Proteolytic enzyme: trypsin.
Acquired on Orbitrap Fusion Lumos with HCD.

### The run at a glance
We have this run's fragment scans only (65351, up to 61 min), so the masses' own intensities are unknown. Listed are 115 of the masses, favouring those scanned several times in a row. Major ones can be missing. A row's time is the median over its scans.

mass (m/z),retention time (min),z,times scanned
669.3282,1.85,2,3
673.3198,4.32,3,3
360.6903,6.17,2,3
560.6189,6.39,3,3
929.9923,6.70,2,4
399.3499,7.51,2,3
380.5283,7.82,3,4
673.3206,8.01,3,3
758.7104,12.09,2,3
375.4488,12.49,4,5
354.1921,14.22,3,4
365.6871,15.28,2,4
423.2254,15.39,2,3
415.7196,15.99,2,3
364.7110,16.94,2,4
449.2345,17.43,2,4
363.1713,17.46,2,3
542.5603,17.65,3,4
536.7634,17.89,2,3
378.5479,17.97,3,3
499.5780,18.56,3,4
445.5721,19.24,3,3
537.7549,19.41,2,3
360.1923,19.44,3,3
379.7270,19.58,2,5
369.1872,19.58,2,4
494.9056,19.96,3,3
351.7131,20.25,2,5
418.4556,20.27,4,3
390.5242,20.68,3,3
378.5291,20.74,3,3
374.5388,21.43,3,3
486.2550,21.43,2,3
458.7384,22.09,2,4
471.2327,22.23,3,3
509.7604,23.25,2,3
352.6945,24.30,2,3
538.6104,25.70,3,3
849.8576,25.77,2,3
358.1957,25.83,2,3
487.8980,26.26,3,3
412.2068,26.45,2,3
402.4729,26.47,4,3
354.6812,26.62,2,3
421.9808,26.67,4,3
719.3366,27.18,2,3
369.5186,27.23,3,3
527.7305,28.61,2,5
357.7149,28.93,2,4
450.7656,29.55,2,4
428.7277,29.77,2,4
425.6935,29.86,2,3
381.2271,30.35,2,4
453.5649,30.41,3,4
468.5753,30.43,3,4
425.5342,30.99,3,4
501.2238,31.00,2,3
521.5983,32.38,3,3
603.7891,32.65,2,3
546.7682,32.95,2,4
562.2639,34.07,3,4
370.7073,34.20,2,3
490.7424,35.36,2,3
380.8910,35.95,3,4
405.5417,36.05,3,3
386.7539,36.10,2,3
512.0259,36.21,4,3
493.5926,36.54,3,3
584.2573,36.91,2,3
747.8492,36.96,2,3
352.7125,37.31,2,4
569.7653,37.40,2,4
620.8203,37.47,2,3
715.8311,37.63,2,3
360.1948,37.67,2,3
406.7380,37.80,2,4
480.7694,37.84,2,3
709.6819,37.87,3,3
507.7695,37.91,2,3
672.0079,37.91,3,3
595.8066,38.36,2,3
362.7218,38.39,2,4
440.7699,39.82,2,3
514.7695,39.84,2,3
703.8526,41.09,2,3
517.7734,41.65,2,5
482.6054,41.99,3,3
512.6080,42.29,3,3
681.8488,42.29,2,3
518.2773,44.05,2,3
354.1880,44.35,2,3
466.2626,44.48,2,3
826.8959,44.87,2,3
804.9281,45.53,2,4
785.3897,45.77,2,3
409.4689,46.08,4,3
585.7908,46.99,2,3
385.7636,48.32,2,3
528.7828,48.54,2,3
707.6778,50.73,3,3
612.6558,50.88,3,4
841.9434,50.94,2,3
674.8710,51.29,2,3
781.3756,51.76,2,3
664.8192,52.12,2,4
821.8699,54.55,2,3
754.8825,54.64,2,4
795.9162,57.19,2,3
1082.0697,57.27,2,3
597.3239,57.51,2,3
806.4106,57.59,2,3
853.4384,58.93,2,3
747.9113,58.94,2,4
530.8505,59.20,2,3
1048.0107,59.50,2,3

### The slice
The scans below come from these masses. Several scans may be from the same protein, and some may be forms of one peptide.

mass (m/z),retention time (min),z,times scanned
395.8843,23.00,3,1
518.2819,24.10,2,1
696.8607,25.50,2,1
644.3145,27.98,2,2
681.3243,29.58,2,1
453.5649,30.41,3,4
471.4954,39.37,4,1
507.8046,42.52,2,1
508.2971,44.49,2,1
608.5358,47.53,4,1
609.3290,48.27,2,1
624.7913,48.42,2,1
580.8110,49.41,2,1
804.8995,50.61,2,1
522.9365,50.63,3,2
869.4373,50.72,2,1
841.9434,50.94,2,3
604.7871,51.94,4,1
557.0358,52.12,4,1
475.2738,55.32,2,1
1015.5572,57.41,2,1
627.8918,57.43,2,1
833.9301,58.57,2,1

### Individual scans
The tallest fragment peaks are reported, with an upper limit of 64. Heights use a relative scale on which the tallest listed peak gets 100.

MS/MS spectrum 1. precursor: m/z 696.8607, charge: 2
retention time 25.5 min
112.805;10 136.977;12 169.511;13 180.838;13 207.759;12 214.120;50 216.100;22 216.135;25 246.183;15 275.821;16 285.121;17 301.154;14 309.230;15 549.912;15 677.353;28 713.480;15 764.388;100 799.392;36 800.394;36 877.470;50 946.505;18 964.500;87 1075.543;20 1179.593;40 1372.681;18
Possible peptides: {"VNSQSISSSQEVK": "99%"}
Matched peaks: 214.120 -> b2 | 216.100 -> int(SQ) | 246.183 -> y2 | 301.154 -> b3 | 677.353 -> y6 | 764.388 -> y7 | 877.470 -> y8 | 964.500 -> y9 | 1075.543 -> y10-NH3 | 1179.593 -> y11

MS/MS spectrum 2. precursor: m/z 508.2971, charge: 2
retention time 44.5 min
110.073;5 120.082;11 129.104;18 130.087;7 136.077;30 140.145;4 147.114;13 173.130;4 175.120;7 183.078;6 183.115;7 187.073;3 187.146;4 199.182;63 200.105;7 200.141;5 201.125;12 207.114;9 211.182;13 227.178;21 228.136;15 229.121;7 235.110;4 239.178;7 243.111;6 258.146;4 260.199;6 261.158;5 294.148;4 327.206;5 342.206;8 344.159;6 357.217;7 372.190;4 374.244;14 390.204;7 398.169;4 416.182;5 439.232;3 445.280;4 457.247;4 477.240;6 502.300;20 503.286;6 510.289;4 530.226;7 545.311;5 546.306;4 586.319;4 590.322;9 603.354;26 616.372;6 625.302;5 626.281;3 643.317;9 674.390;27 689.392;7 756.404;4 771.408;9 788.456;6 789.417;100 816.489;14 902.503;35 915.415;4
Possible peptides: {"LNVVISQ[Deamidated]NK": "95%"}
Matched peaks: 129.104 -> y1-H2O | 130.087 -> y1-NH3 | 147.114 -> y1 | 200.141 -> a2 | 228.136 -> b2 | 261.158 -> y2 | 327.206 -> b3 | 372.190 -> y3-H2O | 390.204 -> y3 | 477.240 -> y4 | 590.322 -> y5 | 689.392 -> y6 | 788.456 -> y7 | 902.503 -> y8

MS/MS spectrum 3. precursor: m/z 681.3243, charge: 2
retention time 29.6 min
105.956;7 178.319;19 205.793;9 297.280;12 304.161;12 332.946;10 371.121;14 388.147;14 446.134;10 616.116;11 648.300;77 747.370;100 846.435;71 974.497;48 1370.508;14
Possible peptides: {"DGSQQVVSQEER": "90%"}
Matched peaks: 304.161 -> y2 | 371.121 -> b4-NH3 | 388.147 -> b4 | 648.300 -> y5 | 747.370 -> y6 | 846.435 -> y7 | 974.497 -> y8

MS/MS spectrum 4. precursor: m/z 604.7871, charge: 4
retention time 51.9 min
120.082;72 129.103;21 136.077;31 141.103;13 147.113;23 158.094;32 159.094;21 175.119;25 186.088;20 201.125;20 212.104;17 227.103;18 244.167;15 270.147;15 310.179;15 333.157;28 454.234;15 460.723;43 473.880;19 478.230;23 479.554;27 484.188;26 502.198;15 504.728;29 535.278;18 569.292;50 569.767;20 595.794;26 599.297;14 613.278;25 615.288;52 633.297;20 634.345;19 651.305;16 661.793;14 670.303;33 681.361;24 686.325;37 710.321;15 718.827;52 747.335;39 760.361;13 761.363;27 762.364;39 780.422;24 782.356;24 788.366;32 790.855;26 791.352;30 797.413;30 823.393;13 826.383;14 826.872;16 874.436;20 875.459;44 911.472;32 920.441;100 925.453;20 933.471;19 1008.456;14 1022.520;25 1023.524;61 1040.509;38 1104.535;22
Possible peptides: {"ESFSSIIASGPNSSMPHAHTSDR with an M+1 precursor": "99%"}
Matched peaks: 120.082 -> imm(F) | 158.094 -> y1-NH3 | 175.119 -> y1 | 460.723 -> y8++ | 478.230 -> y4 | 479.554 -> y13+++ | 569.767 -> y10++ | 613.278 -> y11++ | 615.288 -> y5 | 633.297 -> b6-H2O | 651.305 -> b6 | 661.793 -> y12-NH3++ | 670.303 -> y12++ | 686.325 -> y6 | 710.321 -> y13-NH3++ | 718.827 -> y13++ | 747.335 -> y14++ | 782.356 -> y15-NH3++ | 790.855 -> y15++ | 791.352 -> y15++ isotope | 823.393 -> y7 | 826.383 -> y16++ | 920.441 -> y8

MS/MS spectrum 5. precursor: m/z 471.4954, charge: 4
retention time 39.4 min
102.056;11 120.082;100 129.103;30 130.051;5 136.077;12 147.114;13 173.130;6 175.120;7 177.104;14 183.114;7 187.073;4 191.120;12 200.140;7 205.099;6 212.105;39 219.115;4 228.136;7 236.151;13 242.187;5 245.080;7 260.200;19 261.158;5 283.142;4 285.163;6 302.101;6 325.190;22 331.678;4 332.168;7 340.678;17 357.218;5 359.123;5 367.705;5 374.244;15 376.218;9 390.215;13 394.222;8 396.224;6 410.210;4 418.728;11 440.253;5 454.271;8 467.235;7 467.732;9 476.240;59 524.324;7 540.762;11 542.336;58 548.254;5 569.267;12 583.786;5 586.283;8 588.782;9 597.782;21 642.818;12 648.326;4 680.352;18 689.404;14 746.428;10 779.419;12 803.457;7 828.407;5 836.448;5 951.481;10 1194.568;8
Possible peptides: {"KAGHGTQVGDEGGFAPNLK": "99%"}
Matched peaks: 102.056 -> imm(E) | 120.082 -> imm(F) | 129.103 -> y1-H2O | 147.114 -> y1 | 177.104 -> int(GF-CO) | 183.114 -> b2-NH3 | 187.073 -> int(EG) | 191.120 -> int(FA-CO) | 200.140 -> b2 | 205.099 -> int(GF) | 212.105 -> int(PN) | 219.115 -> int(FA) | 228.136 -> int(QV) | 236.151 -> y4++ | 242.187 -> y2-H2O | 245.080 -> int(DE) | 260.200 -> y2 | 283.142 -> int(APN) | 302.101 -> int(GDE) | 325.190 -> int(PNL) | 331.678 -> b7-H2O++ | 332.168 -> b7-NH3++ | 340.678 -> b7++ | 357.218 -> y3-NH3 | 359.123 -> int(GDEG) | 374.244 -> y3 | 376.218 -> b4-H2O | 390.215 -> b8++ | 394.222 -> b4 | 410.210 -> b9-NH3++ | 418.728 -> b9++ | 454.271 -> y4-NH3 | 467.235 -> parent-NH3++++ | 467.732 -> b10-NH3++ | 476.240 -> b10++ | 540.762 -> b11++ | 542.336 -> y5 | 569.267 -> b12++ | 588.782 -> b13-H2O++ | 597.782 -> b13++ | 680.352 -> b7 | 689.404 -> y6 | 746.428 -> y7 | 779.419 -> b8 | 803.457 -> y8 | 836.448 -> b9 | 951.481 -> b10 | 1194.568 -> b13

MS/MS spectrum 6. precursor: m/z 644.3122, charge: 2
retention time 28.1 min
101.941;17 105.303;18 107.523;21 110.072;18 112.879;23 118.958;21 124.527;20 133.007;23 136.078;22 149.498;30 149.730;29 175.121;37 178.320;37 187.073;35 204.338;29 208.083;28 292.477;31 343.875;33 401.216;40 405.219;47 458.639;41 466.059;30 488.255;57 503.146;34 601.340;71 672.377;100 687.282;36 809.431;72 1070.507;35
Possible peptides: {"GEQ[Deamidated]YHALSPER": "65%", "GEQYHALSPER with an M+1 precursor": "25%"}
The extra dalton could be deamidation or an isotope peak.
Matched peaks under the best match: 110.072 -> imm(H) | 136.078 -> imm(Y) | 175.121 -> y1 | 187.073 -> b2 | 401.216 -> y3 | 405.219 -> y7++ | 488.255 -> y4 | 601.340 -> y5 | 672.377 -> y6 | 687.282 -> b6 | 809.431 -> y7

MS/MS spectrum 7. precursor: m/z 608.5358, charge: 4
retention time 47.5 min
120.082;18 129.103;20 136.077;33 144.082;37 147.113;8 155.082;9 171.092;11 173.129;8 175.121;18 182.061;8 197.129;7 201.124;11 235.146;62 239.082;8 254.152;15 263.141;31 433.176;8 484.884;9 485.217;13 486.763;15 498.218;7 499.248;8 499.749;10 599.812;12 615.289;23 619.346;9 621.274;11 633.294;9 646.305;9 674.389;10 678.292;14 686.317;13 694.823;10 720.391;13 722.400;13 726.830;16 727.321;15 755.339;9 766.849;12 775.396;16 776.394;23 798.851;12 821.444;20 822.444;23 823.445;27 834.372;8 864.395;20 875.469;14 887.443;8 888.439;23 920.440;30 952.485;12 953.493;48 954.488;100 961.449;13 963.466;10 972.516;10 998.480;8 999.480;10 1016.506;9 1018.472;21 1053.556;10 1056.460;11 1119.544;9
Possible peptides: {"ESFSSIIASGPNSSM[Oxidation]PHAHTSDR": "90%"}
Matched peaks: 120.082 -> imm(F) | 175.121 -> y1 | 433.176 -> b4-H2O | 484.884 -> y13+++ | 485.217 -> y13+++ isotope | 615.289 -> y5 | 621.274 -> y11++ | 633.294 -> b6-H2O | 678.292 -> y12++ | 686.317 -> y6 | 694.823 -> y13-CH4SO++ | 726.830 -> y13++ | 755.339 -> y14++ | 766.849 -> y15-CH4SO++ | 798.851 -> y15++ | 834.372 -> y16++ | 864.395 -> b17-H2O++ | 920.440 -> y8

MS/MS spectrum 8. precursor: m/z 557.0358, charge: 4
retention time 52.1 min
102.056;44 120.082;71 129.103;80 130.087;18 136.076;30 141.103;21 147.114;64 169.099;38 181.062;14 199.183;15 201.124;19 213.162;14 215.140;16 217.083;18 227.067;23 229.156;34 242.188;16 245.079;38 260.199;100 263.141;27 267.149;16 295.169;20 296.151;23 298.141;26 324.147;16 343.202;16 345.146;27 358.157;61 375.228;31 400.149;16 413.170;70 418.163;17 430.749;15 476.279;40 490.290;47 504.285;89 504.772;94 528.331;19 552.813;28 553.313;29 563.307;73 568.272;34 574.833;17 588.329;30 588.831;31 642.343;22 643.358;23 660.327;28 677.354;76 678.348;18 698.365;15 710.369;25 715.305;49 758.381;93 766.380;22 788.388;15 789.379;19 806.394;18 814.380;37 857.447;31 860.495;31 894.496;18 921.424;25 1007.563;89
Possible peptides: {"LKDKVEFFPAEDENSTDIK": "99%"}
Matched peaks: 102.056 -> imm(E) | 120.082 -> imm(F) | 129.103 -> y1-H2O | 130.087 -> y1-NH3 | 141.103 -> int(PA-CO) | 147.114 -> y1 | 169.099 -> int(PA) | 217.083 -> int(TD) | 227.067 -> int(ED-H2O) | 242.188 -> b2 | 245.079 -> int(ED) | 260.199 -> y2 | 298.141 -> int(PAE) | 343.202 -> int(DKV) | 375.228 -> y3 | 413.170 -> int(PAED) | 418.163 -> int(NSTD) | 430.749 -> b7++ | 476.279 -> y4 | 504.285 -> b8++ | 552.813 -> b9++ | 553.313 -> b9++ isotope | 563.307 -> y5 | 588.329 -> b10++ | 588.831 -> b10++ isotope | 660.327 -> y6-NH3 | 677.354 -> y6 | 710.369 -> b12++ | 766.380 -> b13-NH3++ | 788.388 -> y7-H2O | 789.379 -> y7-NH3 | 806.394 -> y7 | 860.495 -> b7 | 921.424 -> y8 | 1007.563 -> b8

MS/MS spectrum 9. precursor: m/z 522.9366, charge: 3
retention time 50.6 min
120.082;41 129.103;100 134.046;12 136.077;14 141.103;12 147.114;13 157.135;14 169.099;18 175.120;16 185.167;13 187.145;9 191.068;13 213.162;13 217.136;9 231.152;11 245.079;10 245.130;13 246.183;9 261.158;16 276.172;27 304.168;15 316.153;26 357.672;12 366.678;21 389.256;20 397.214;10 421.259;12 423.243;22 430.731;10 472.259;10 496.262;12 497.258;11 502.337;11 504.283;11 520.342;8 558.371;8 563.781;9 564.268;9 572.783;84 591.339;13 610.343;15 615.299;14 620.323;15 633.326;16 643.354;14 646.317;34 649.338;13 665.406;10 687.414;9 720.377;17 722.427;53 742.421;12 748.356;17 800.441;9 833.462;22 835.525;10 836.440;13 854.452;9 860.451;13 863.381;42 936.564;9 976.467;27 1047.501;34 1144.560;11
Possible peptides: {"FKFPALDDEDKNK": "99%"}
Matched peaks: 120.082 -> imm(F) | 129.103 -> y1-H2O | 147.114 -> y1 | 261.158 -> y2 | 276.172 -> b2 | 389.256 -> y3 | 397.214 -> int(PALD) | 423.243 -> b3 | 504.283 -> y4 | 563.781 -> y10-H2O++ | 564.268 -> y10-NH3++ | 572.783 -> y10++ | 591.339 -> b5 | 633.326 -> y5 | 646.317 -> y11++ | 748.356 -> y6 | 863.381 -> y7 | 976.467 -> y8 | 1047.501 -> y9 | 1144.560 -> y10
Looks chimeric with: HIQHDTIGYLLTR (3+, m/z 522.96): 175.120 -> y1 | 502.337 -> y4 | 665.406 -> y5 | 722.427 -> y6 | 936.564 -> y8

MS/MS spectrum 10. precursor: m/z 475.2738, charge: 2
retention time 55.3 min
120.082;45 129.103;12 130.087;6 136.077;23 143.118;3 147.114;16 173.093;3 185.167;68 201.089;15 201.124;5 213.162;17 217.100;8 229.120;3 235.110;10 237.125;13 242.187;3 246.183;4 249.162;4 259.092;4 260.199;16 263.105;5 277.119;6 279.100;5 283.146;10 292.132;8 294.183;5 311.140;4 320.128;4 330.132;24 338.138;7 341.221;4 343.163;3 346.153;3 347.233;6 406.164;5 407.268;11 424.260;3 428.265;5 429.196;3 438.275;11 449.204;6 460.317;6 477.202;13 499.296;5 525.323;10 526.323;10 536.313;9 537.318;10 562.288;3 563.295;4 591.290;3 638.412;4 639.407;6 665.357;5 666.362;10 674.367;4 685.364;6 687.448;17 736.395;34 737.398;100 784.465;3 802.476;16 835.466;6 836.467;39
Possible peptides: {"FDGGILTVK": "99%"}
Matched peaks: 120.082 -> imm(F) | 129.103 -> y1-H2O | 130.087 -> y1-NH3 | 147.114 -> y1 | 235.110 -> a2 | 246.183 -> y2 | 263.105 -> b2 | 292.132 -> a3 | 320.128 -> b3 | 347.233 -> y3 | 460.317 -> y4 | 687.448 -> y7 | 784.465 -> y8-H2O | 802.476 -> y8
Looks chimeric with: IVAEEFLK (2+, m/z 474.78): 213.162 -> b2 | 260.199 -> y2 | 407.268 -> y3 | 536.313 -> y4 | 665.357 -> y5 | 736.395 -> y6 | 835.466 -> y7

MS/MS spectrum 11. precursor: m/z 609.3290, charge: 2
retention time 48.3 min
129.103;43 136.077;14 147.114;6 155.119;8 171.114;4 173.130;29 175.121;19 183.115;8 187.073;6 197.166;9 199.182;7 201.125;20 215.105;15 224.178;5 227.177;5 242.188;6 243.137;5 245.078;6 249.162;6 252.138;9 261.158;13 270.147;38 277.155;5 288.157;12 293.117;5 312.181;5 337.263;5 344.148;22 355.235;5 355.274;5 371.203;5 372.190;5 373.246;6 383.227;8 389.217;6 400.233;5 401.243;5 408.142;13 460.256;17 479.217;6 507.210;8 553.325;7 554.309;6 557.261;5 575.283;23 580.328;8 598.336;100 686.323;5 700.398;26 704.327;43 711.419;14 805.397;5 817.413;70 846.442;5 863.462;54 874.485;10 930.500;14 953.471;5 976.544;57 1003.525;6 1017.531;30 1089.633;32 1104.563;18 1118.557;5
Possible peptides: {"LSSILEDAQNK": "99%"}
Matched peaks: 129.103 -> y1-H2O | 147.114 -> y1 | 173.130 -> a2 | 183.115 -> b2-H2O | 187.073 -> int(DA) | 199.182 -> int(IL-CO) | 201.125 -> b2 | 227.177 -> int(IL) | 243.137 -> int(LE) | 245.078 -> int(ED) | 261.158 -> y2 | 270.147 -> b3-H2O | 288.157 -> b3 | 372.190 -> y3-NH3 | 373.246 -> a4 | 389.217 -> y3 | 401.243 -> b4 | 460.256 -> y4 | 575.283 -> y5 | 686.323 -> y6-H2O | 704.327 -> y6 | 817.413 -> y7 | 930.500 -> y8 | 1017.531 -> y9 | 1104.563 -> y10

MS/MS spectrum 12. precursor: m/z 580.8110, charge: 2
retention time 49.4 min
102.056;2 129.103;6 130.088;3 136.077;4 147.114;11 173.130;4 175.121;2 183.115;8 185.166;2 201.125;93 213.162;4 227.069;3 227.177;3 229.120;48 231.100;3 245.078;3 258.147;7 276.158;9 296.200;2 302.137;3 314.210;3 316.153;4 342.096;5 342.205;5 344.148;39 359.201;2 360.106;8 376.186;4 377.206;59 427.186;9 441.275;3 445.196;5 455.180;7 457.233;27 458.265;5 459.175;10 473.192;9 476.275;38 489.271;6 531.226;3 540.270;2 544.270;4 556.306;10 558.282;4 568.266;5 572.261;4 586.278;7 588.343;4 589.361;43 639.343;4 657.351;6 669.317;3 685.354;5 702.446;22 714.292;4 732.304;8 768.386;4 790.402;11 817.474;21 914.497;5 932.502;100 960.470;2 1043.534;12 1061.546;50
Possible peptides: {"VEDDILVTEK": "99%"}
Matched peaks: 102.056 -> imm(E) | 129.103 -> y1-H2O | 130.088 -> y1-NH3 | 147.114 -> y1 | 185.166 -> int(LV-CO) | 201.125 -> a2 | 213.162 -> int(LV) | 227.069 -> int(ED-H2O) | 227.177 -> int(IL) | 229.120 -> b2 | 231.100 -> int(TE) | 245.078 -> int(ED) | 258.147 -> y2-H2O | 276.158 -> y2 | 296.200 -> int(LVT-H2O) | 314.210 -> int(LVT) | 316.153 -> a3 | 342.096 -> int(EDD-H2O) | 342.205 -> int(DIL) | 344.148 -> b3 | 360.106 -> int(EDD) | 377.206 -> y3 | 441.275 -> int(DILV) | 457.233 -> int(DDIL) | 458.265 -> y4-H2O | 459.175 -> b4 | 473.192 -> int(EDDI) | 476.275 -> y4 | 544.270 -> a5 | 572.261 -> b5 | 589.361 -> y5 | 702.446 -> y6 | 817.474 -> y7 | 914.497 -> y8-H2O | 932.502 -> y8 | 1043.534 -> y9-H2O | 1061.546 -> y9

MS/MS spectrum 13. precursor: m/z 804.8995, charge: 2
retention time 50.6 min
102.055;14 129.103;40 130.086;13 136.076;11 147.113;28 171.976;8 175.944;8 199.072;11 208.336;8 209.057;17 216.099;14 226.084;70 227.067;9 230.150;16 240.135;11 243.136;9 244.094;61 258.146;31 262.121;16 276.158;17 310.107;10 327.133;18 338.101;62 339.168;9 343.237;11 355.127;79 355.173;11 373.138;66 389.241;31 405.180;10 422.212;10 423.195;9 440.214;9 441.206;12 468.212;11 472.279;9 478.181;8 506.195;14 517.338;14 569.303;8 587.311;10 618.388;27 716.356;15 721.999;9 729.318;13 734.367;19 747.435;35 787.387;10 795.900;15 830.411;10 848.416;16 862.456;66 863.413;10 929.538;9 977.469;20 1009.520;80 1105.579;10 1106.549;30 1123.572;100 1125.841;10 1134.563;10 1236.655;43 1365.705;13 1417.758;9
Possible peptides: {"ENELNFDETKLEK": "99%"}
Matched peaks: 102.055 -> a1 | 129.103 -> y1-H2O | 130.086 -> y1-NH3 | 147.113 -> y1 | 216.099 -> a2 | 226.084 -> b2-H2O | 227.067 -> b2-NH3 | 230.150 -> int(TK) | 243.136 -> int(EL) | 244.094 -> b2 | 258.146 -> y2-H2O | 262.121 -> int(NF) | 276.158 -> y2 | 343.237 -> int(TKL) | 355.127 -> b3-H2O | 373.138 -> b3 | 389.241 -> y3 | 468.212 -> b4-H2O | 472.279 -> int(ETKL) | 506.195 -> int(NFDE) | 517.338 -> y4 | 618.388 -> y5 | 729.318 -> b6-H2O | 747.435 -> y6 | 795.900 -> parent-H2O++ | 862.456 -> y7 | 1009.520 -> y8 | 1106.549 -> y9-NH3 | 1123.572 -> y9 | 1236.655 -> y10 | 1365.705 -> y11

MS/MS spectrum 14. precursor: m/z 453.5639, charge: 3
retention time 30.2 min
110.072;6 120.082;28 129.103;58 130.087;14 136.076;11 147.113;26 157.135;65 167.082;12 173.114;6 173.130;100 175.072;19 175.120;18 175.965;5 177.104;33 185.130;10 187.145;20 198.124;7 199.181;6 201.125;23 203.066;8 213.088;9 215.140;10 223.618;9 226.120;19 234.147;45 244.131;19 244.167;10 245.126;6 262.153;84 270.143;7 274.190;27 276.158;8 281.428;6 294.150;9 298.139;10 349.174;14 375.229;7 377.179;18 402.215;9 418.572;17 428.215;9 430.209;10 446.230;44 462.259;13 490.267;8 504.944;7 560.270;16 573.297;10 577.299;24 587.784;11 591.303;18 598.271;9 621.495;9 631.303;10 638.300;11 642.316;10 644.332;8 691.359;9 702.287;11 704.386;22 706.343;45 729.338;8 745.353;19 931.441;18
Possible peptides: {"AIDKWNANPN[Deamidated]SK": "99%"}
Matched peaks: 129.103 -> y1-H2O | 130.087 -> y1-NH3 | 147.113 -> y1 | 157.135 -> a2 | 185.130 -> b2 | 223.618 -> y4++ | 234.147 -> y2 | 349.174 -> y3 | 428.215 -> y4-H2O | 430.209 -> int(DKW) | 446.230 -> y4 | 560.270 -> y5 | 587.784 -> y10++ | 598.271 -> b11-NH3++ | 631.303 -> y6 | 644.332 -> y11++ | 745.353 -> y7 | 931.441 -> y8

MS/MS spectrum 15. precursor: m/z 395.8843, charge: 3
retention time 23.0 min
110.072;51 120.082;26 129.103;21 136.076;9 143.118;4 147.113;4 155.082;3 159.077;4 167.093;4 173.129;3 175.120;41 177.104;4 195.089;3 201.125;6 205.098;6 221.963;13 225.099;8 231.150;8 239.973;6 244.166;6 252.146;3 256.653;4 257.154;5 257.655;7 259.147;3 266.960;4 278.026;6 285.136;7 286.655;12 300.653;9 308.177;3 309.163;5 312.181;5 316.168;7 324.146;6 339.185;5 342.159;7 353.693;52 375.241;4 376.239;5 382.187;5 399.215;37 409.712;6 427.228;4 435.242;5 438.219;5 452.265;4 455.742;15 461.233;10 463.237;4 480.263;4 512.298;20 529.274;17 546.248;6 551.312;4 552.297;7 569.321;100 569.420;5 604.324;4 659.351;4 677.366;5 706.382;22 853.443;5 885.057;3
Possible peptides: {"KFGFHGISHR": "99%"}
Matched peaks: 110.072 -> imm(H) | 120.082 -> imm(F) | 167.093 -> int(HG-CO) | 173.129 -> int(IS-CO) | 175.120 -> y1 | 177.104 -> int(FG-CO) | 195.089 -> int(HG) | 201.125 -> int(IS) | 205.098 -> int(FG) | 225.099 -> int(SH) | 256.653 -> y4++ | 259.147 -> b2-NH3 | 285.136 -> int(FH) | 300.653 -> b5-NH3++ | 308.177 -> int(HGI) | 309.163 -> b5++ | 312.181 -> y2 | 316.168 -> b3-NH3 | 342.159 -> int(GFH) | 353.693 -> y6++ | 382.187 -> y3-NH3 | 399.215 -> y3 | 427.228 -> y7++ | 455.742 -> y8++ | 463.237 -> b4-NH3 | 480.263 -> b4 | 512.298 -> y4 | 529.274 -> y9++ | 551.312 -> y5-H2O | 552.297 -> y5-NH3 | 569.321 -> y5 | 706.382 -> y6 | 853.443 -> y7

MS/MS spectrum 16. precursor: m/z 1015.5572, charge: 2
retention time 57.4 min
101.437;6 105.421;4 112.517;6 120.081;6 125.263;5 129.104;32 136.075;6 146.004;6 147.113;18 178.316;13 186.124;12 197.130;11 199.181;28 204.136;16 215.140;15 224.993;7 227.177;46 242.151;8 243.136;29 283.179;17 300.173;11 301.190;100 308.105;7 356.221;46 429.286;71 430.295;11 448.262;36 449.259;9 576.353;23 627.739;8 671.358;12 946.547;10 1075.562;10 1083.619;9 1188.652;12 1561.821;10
Possible peptides: {"LLEIEDQLEEAAVFPGKK with an M+1 precursor": "90%"}
Matched peaks: 120.081 -> imm(F) | 129.104 -> y1-H2O | 147.113 -> y1 | 186.124 -> int(GK) | 199.181 -> a2 | 215.140 -> int(LE-CO) | 227.177 -> b2 | 242.151 -> int(QL) | 243.136 -> int(LE) | 283.179 -> int(PGK) | 356.221 -> b3 | 429.286 -> y4 | 576.353 -> y5 | 946.547 -> y9 | 1075.562 -> y10 | 1188.652 -> y11

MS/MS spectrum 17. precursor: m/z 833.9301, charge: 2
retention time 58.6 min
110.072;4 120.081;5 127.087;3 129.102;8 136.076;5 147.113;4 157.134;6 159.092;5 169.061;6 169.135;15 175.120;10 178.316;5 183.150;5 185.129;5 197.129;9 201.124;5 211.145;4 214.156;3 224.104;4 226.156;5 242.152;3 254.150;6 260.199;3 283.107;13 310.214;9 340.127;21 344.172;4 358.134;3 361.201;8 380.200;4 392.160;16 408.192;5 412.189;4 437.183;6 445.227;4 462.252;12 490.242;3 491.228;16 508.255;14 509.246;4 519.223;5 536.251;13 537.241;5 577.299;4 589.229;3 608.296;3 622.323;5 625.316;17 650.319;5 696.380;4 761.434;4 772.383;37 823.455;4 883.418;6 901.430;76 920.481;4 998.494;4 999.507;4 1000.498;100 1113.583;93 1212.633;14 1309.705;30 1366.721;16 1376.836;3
Possible peptides: {"EGNGPVLVEFYTWR": "90%"}
Matched peaks: 120.081 -> imm(F) | 136.076 -> imm(Y) | 159.092 -> imm(W) | 169.061 -> b2-H2O | 169.135 -> int(PV-CO) | 175.120 -> y1 | 197.129 -> int(PV) | 254.150 -> int(GPV) | 283.107 -> b3-H2O | 310.214 -> int(PVL) | 340.127 -> b4-H2O | 344.172 -> y2-NH3 | 358.134 -> b4 | 361.201 -> y2 | 412.189 -> int(FYT) | 437.183 -> b5-H2O | 445.227 -> y3-NH3 | 462.252 -> y3 | 536.251 -> b6-H2O | 537.241 -> b6-NH3 | 608.296 -> y4-NH3 | 625.316 -> y4 | 650.319 -> b7-NH3 | 772.383 -> y5 | 883.418 -> y6-H2O | 901.430 -> y6 | 1000.498 -> y7 | 1113.583 -> y8 | 1212.633 -> y9 | 1309.705 -> y10 | 1366.721 -> y11

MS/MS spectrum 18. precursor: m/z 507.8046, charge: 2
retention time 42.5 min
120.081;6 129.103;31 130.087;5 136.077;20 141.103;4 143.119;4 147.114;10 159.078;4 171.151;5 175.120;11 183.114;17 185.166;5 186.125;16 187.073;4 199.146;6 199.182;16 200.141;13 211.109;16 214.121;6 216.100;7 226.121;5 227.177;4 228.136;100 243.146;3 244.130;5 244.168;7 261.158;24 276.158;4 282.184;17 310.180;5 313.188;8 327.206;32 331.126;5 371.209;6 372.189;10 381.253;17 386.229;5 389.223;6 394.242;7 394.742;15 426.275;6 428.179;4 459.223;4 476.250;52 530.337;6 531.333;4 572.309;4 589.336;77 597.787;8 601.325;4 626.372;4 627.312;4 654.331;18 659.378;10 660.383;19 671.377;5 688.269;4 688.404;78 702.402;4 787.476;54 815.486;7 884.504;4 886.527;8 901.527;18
Against scan 2, the neutral mass is about 0.99 Da lighter. Recurring here: that scan's b2, b3, y1 and y2. Shifted by that mass: that scan's y4 to 476.250, y5 to 589.336, y6 to 688.404, y7 to 787.476.
Possible peptides: {"LNVVISQNK": "99%"}
Matched peaks: 129.103 -> y1-H2O | 130.087 -> y1-NH3 | 147.114 -> y1 | 171.151 -> int(VV-CO) | 186.125 -> int(NV-CO) | 199.146 -> int(VV) | 200.141 -> a2 | 211.109 -> b2-NH3 | 214.121 -> int(NV) | 216.100 -> int(SQ) | 228.136 -> b2 | 243.146 -> y2-H2O | 244.130 -> y2-NH3 | 261.158 -> y2 | 310.180 -> b3-NH3 | 313.188 -> int(NVV) | 327.206 -> b3 | 371.209 -> y3-H2O | 372.189 -> y3-NH3 | 394.242 -> y7++ | 426.275 -> b4 | 459.223 -> y4-NH3 | 476.250 -> y4 | 572.309 -> y5-NH3 | 589.336 -> y5 | 671.377 -> y6-NH3 | 688.404 -> y6 | 787.476 -> y7

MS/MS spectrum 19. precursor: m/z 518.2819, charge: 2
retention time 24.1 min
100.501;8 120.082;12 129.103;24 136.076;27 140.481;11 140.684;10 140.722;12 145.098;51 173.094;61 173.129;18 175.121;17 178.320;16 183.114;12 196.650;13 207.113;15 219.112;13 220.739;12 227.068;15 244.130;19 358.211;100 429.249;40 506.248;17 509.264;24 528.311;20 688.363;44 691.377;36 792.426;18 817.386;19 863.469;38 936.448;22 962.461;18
Possible peptides: {"TAATYVAPNK": "99%"}
Matched peaks: 129.103 -> y1-H2O | 136.076 -> imm(Y) | 145.098 -> a2 | 173.094 -> b2 | 244.130 -> b3 | 358.211 -> y3 | 429.249 -> y4 | 509.264 -> parent-H2O++ | 528.311 -> y5 | 691.377 -> y6 | 792.426 -> y7 | 863.469 -> y8

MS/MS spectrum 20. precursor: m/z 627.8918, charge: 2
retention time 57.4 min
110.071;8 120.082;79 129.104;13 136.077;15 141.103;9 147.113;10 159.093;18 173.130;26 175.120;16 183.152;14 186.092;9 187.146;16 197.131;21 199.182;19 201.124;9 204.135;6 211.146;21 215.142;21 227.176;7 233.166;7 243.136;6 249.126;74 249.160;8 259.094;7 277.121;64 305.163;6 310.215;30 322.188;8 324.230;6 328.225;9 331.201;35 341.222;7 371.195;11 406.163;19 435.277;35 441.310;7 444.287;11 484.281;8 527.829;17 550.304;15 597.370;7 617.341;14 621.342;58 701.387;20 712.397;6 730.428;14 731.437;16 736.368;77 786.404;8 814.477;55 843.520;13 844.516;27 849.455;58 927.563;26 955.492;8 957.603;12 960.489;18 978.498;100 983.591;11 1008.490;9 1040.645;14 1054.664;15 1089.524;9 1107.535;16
Possible peptides: {"LTLILEQLPSK": "99%"}
Matched peaks: 129.104 -> y1-H2O | 147.113 -> y1 | 187.146 -> a2 | 197.131 -> b2-H2O | 215.142 -> b2 | 310.215 -> b3-H2O | 328.225 -> b3 | 331.201 -> y3 | 371.195 -> int(LEQ) | 441.310 -> b4 | 444.287 -> y4 | 484.281 -> int(ILEQ) | 701.387 -> y6 | 814.477 -> y7 | 927.563 -> y8 | 1040.645 -> y9

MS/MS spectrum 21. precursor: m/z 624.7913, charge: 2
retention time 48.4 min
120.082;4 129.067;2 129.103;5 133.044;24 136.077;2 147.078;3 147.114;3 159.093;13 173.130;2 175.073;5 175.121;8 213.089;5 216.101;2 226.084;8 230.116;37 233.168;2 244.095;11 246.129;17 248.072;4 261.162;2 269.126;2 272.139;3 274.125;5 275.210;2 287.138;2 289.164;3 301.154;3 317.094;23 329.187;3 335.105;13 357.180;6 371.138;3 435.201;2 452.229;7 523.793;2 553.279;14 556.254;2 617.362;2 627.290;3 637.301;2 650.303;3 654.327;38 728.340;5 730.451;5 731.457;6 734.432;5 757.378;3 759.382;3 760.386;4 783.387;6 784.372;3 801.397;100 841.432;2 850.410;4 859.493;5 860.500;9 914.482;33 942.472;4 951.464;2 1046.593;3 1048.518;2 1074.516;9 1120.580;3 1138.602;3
Possible peptides: {"SSC[Carbamidomethyl]IFTTYNR": "99%"}
Matched peaks: 120.082 -> imm(F) | 133.044 -> imm(C(cam)) | 136.077 -> imm(Y) | 147.078 -> a2 | 175.073 -> b2 | 175.121 -> y1 | 233.168 -> int(IF-CO) | 246.129 -> int(C[Carbamidomethyl]I-CO) | 248.072 -> int(SC[Carbamidomethyl]) | 261.162 -> int(IF) | 272.139 -> y2-NH3 | 274.125 -> int(C[Carbamidomethyl]I) | 289.164 -> y2 | 317.094 -> b3-H2O | 335.105 -> b3 | 435.201 -> y3-NH3 | 452.229 -> y3 | 553.279 -> y4 | 637.301 -> y5-NH3 | 654.327 -> y5 | 783.387 -> y6-H2O | 784.372 -> y6-NH3 | 801.397 -> y6 | 914.482 -> y7 | 1074.516 -> y8

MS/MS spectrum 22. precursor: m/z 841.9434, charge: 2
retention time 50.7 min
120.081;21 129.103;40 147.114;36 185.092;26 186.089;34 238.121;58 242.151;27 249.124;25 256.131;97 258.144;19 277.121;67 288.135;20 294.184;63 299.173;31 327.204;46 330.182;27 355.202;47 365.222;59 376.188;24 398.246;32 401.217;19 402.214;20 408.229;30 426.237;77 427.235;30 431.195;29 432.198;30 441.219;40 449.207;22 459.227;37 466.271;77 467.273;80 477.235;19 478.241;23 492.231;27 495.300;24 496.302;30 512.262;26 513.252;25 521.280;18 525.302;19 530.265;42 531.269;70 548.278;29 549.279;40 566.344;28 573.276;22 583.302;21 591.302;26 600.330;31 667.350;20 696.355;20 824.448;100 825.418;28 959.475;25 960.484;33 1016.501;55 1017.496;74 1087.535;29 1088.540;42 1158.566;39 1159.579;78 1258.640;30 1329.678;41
Possible peptides: {"PSAVAVAAGPAAEVSEEK": "99%"}
Matched peaks: 129.103 -> y1-H2O | 147.114 -> y1 | 185.092 -> b2 | 238.121 -> b3-H2O | 242.151 -> int(AVA) | 256.131 -> b3 | 258.144 -> y2-H2O | 299.173 -> int(VAAG) | 327.204 -> a4 | 355.202 -> b4 | 408.229 -> b5-H2O | 426.237 -> b5 | 492.231 -> y4 | 525.302 -> b6 | 591.302 -> y5 | 959.475 -> y9 | 1016.501 -> y10 | 1087.535 -> y11 | 1158.566 -> y12

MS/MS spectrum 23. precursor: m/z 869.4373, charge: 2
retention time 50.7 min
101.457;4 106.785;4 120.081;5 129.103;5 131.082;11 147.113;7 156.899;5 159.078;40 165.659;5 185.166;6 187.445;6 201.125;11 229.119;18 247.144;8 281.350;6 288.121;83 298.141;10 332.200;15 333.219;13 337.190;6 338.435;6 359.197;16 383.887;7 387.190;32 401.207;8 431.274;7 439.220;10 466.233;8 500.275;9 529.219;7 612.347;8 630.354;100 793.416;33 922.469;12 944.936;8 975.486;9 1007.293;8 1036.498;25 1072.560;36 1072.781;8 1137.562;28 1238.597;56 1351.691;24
Possible peptides: {"SAEVLTTNEYPAESVK": "99%"}
Matched peaks: 129.103 -> y1-H2O | 131.082 -> a2 | 147.113 -> y1 | 159.078 -> b2 | 201.125 -> int(EV-CO) | 229.119 -> int(EV) | 288.121 -> b3 | 298.141 -> int(PAE) | 333.219 -> y3 | 359.197 -> a4 | 387.190 -> b4 | 500.275 -> b5 | 612.347 -> y6-H2O | 630.354 -> y6 | 793.416 -> y7 | 922.469 -> y8 | 1036.498 -> y9 | 1137.562 -> y10 | 1238.597 -> y11 | 1351.691 -> y12

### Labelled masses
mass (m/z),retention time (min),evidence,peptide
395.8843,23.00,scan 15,KFGFHGISHR
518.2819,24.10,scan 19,TAATYVAPNK
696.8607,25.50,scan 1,VNSQSISSSQEVK
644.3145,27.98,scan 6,GEQ[Deamidated]YHALSPER (uncertain)
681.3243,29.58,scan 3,DGSQQVVSQEER
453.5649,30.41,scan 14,AIDKWNANPN[Deamidated]SK
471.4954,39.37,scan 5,KAGHGTQVGDEGGFAPNLK
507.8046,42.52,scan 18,LNVVISQNK
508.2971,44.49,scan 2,LNVVISQ[Deamidated]NK
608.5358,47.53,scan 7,ESFSSIIASGPNSSM[Oxidation]PHAHTSDR
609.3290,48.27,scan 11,LSSILEDAQNK
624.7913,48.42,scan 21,SSC[Carbamidomethyl]IFTTYNR
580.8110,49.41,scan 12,VEDDILVTEK
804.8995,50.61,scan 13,ENELNFDETKLEK
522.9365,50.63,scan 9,FKFPALDDEDKNK
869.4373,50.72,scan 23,SAEVLTTNEYPAESVK
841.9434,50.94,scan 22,PSAVAVAAGPAAEVSEEK
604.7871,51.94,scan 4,ESFSSIIASGPNSSMPHAHTSDR with an M+1 precursor
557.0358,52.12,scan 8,LKDKVEFFPAEDENSTDIK
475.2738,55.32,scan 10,FDGGILTVK
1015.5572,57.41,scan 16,LLEIEDQLEEAAVFPGKK with an M+1 precursor
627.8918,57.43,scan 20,LTLILEQLPSK
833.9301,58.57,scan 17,EGNGPVLVEFYTWR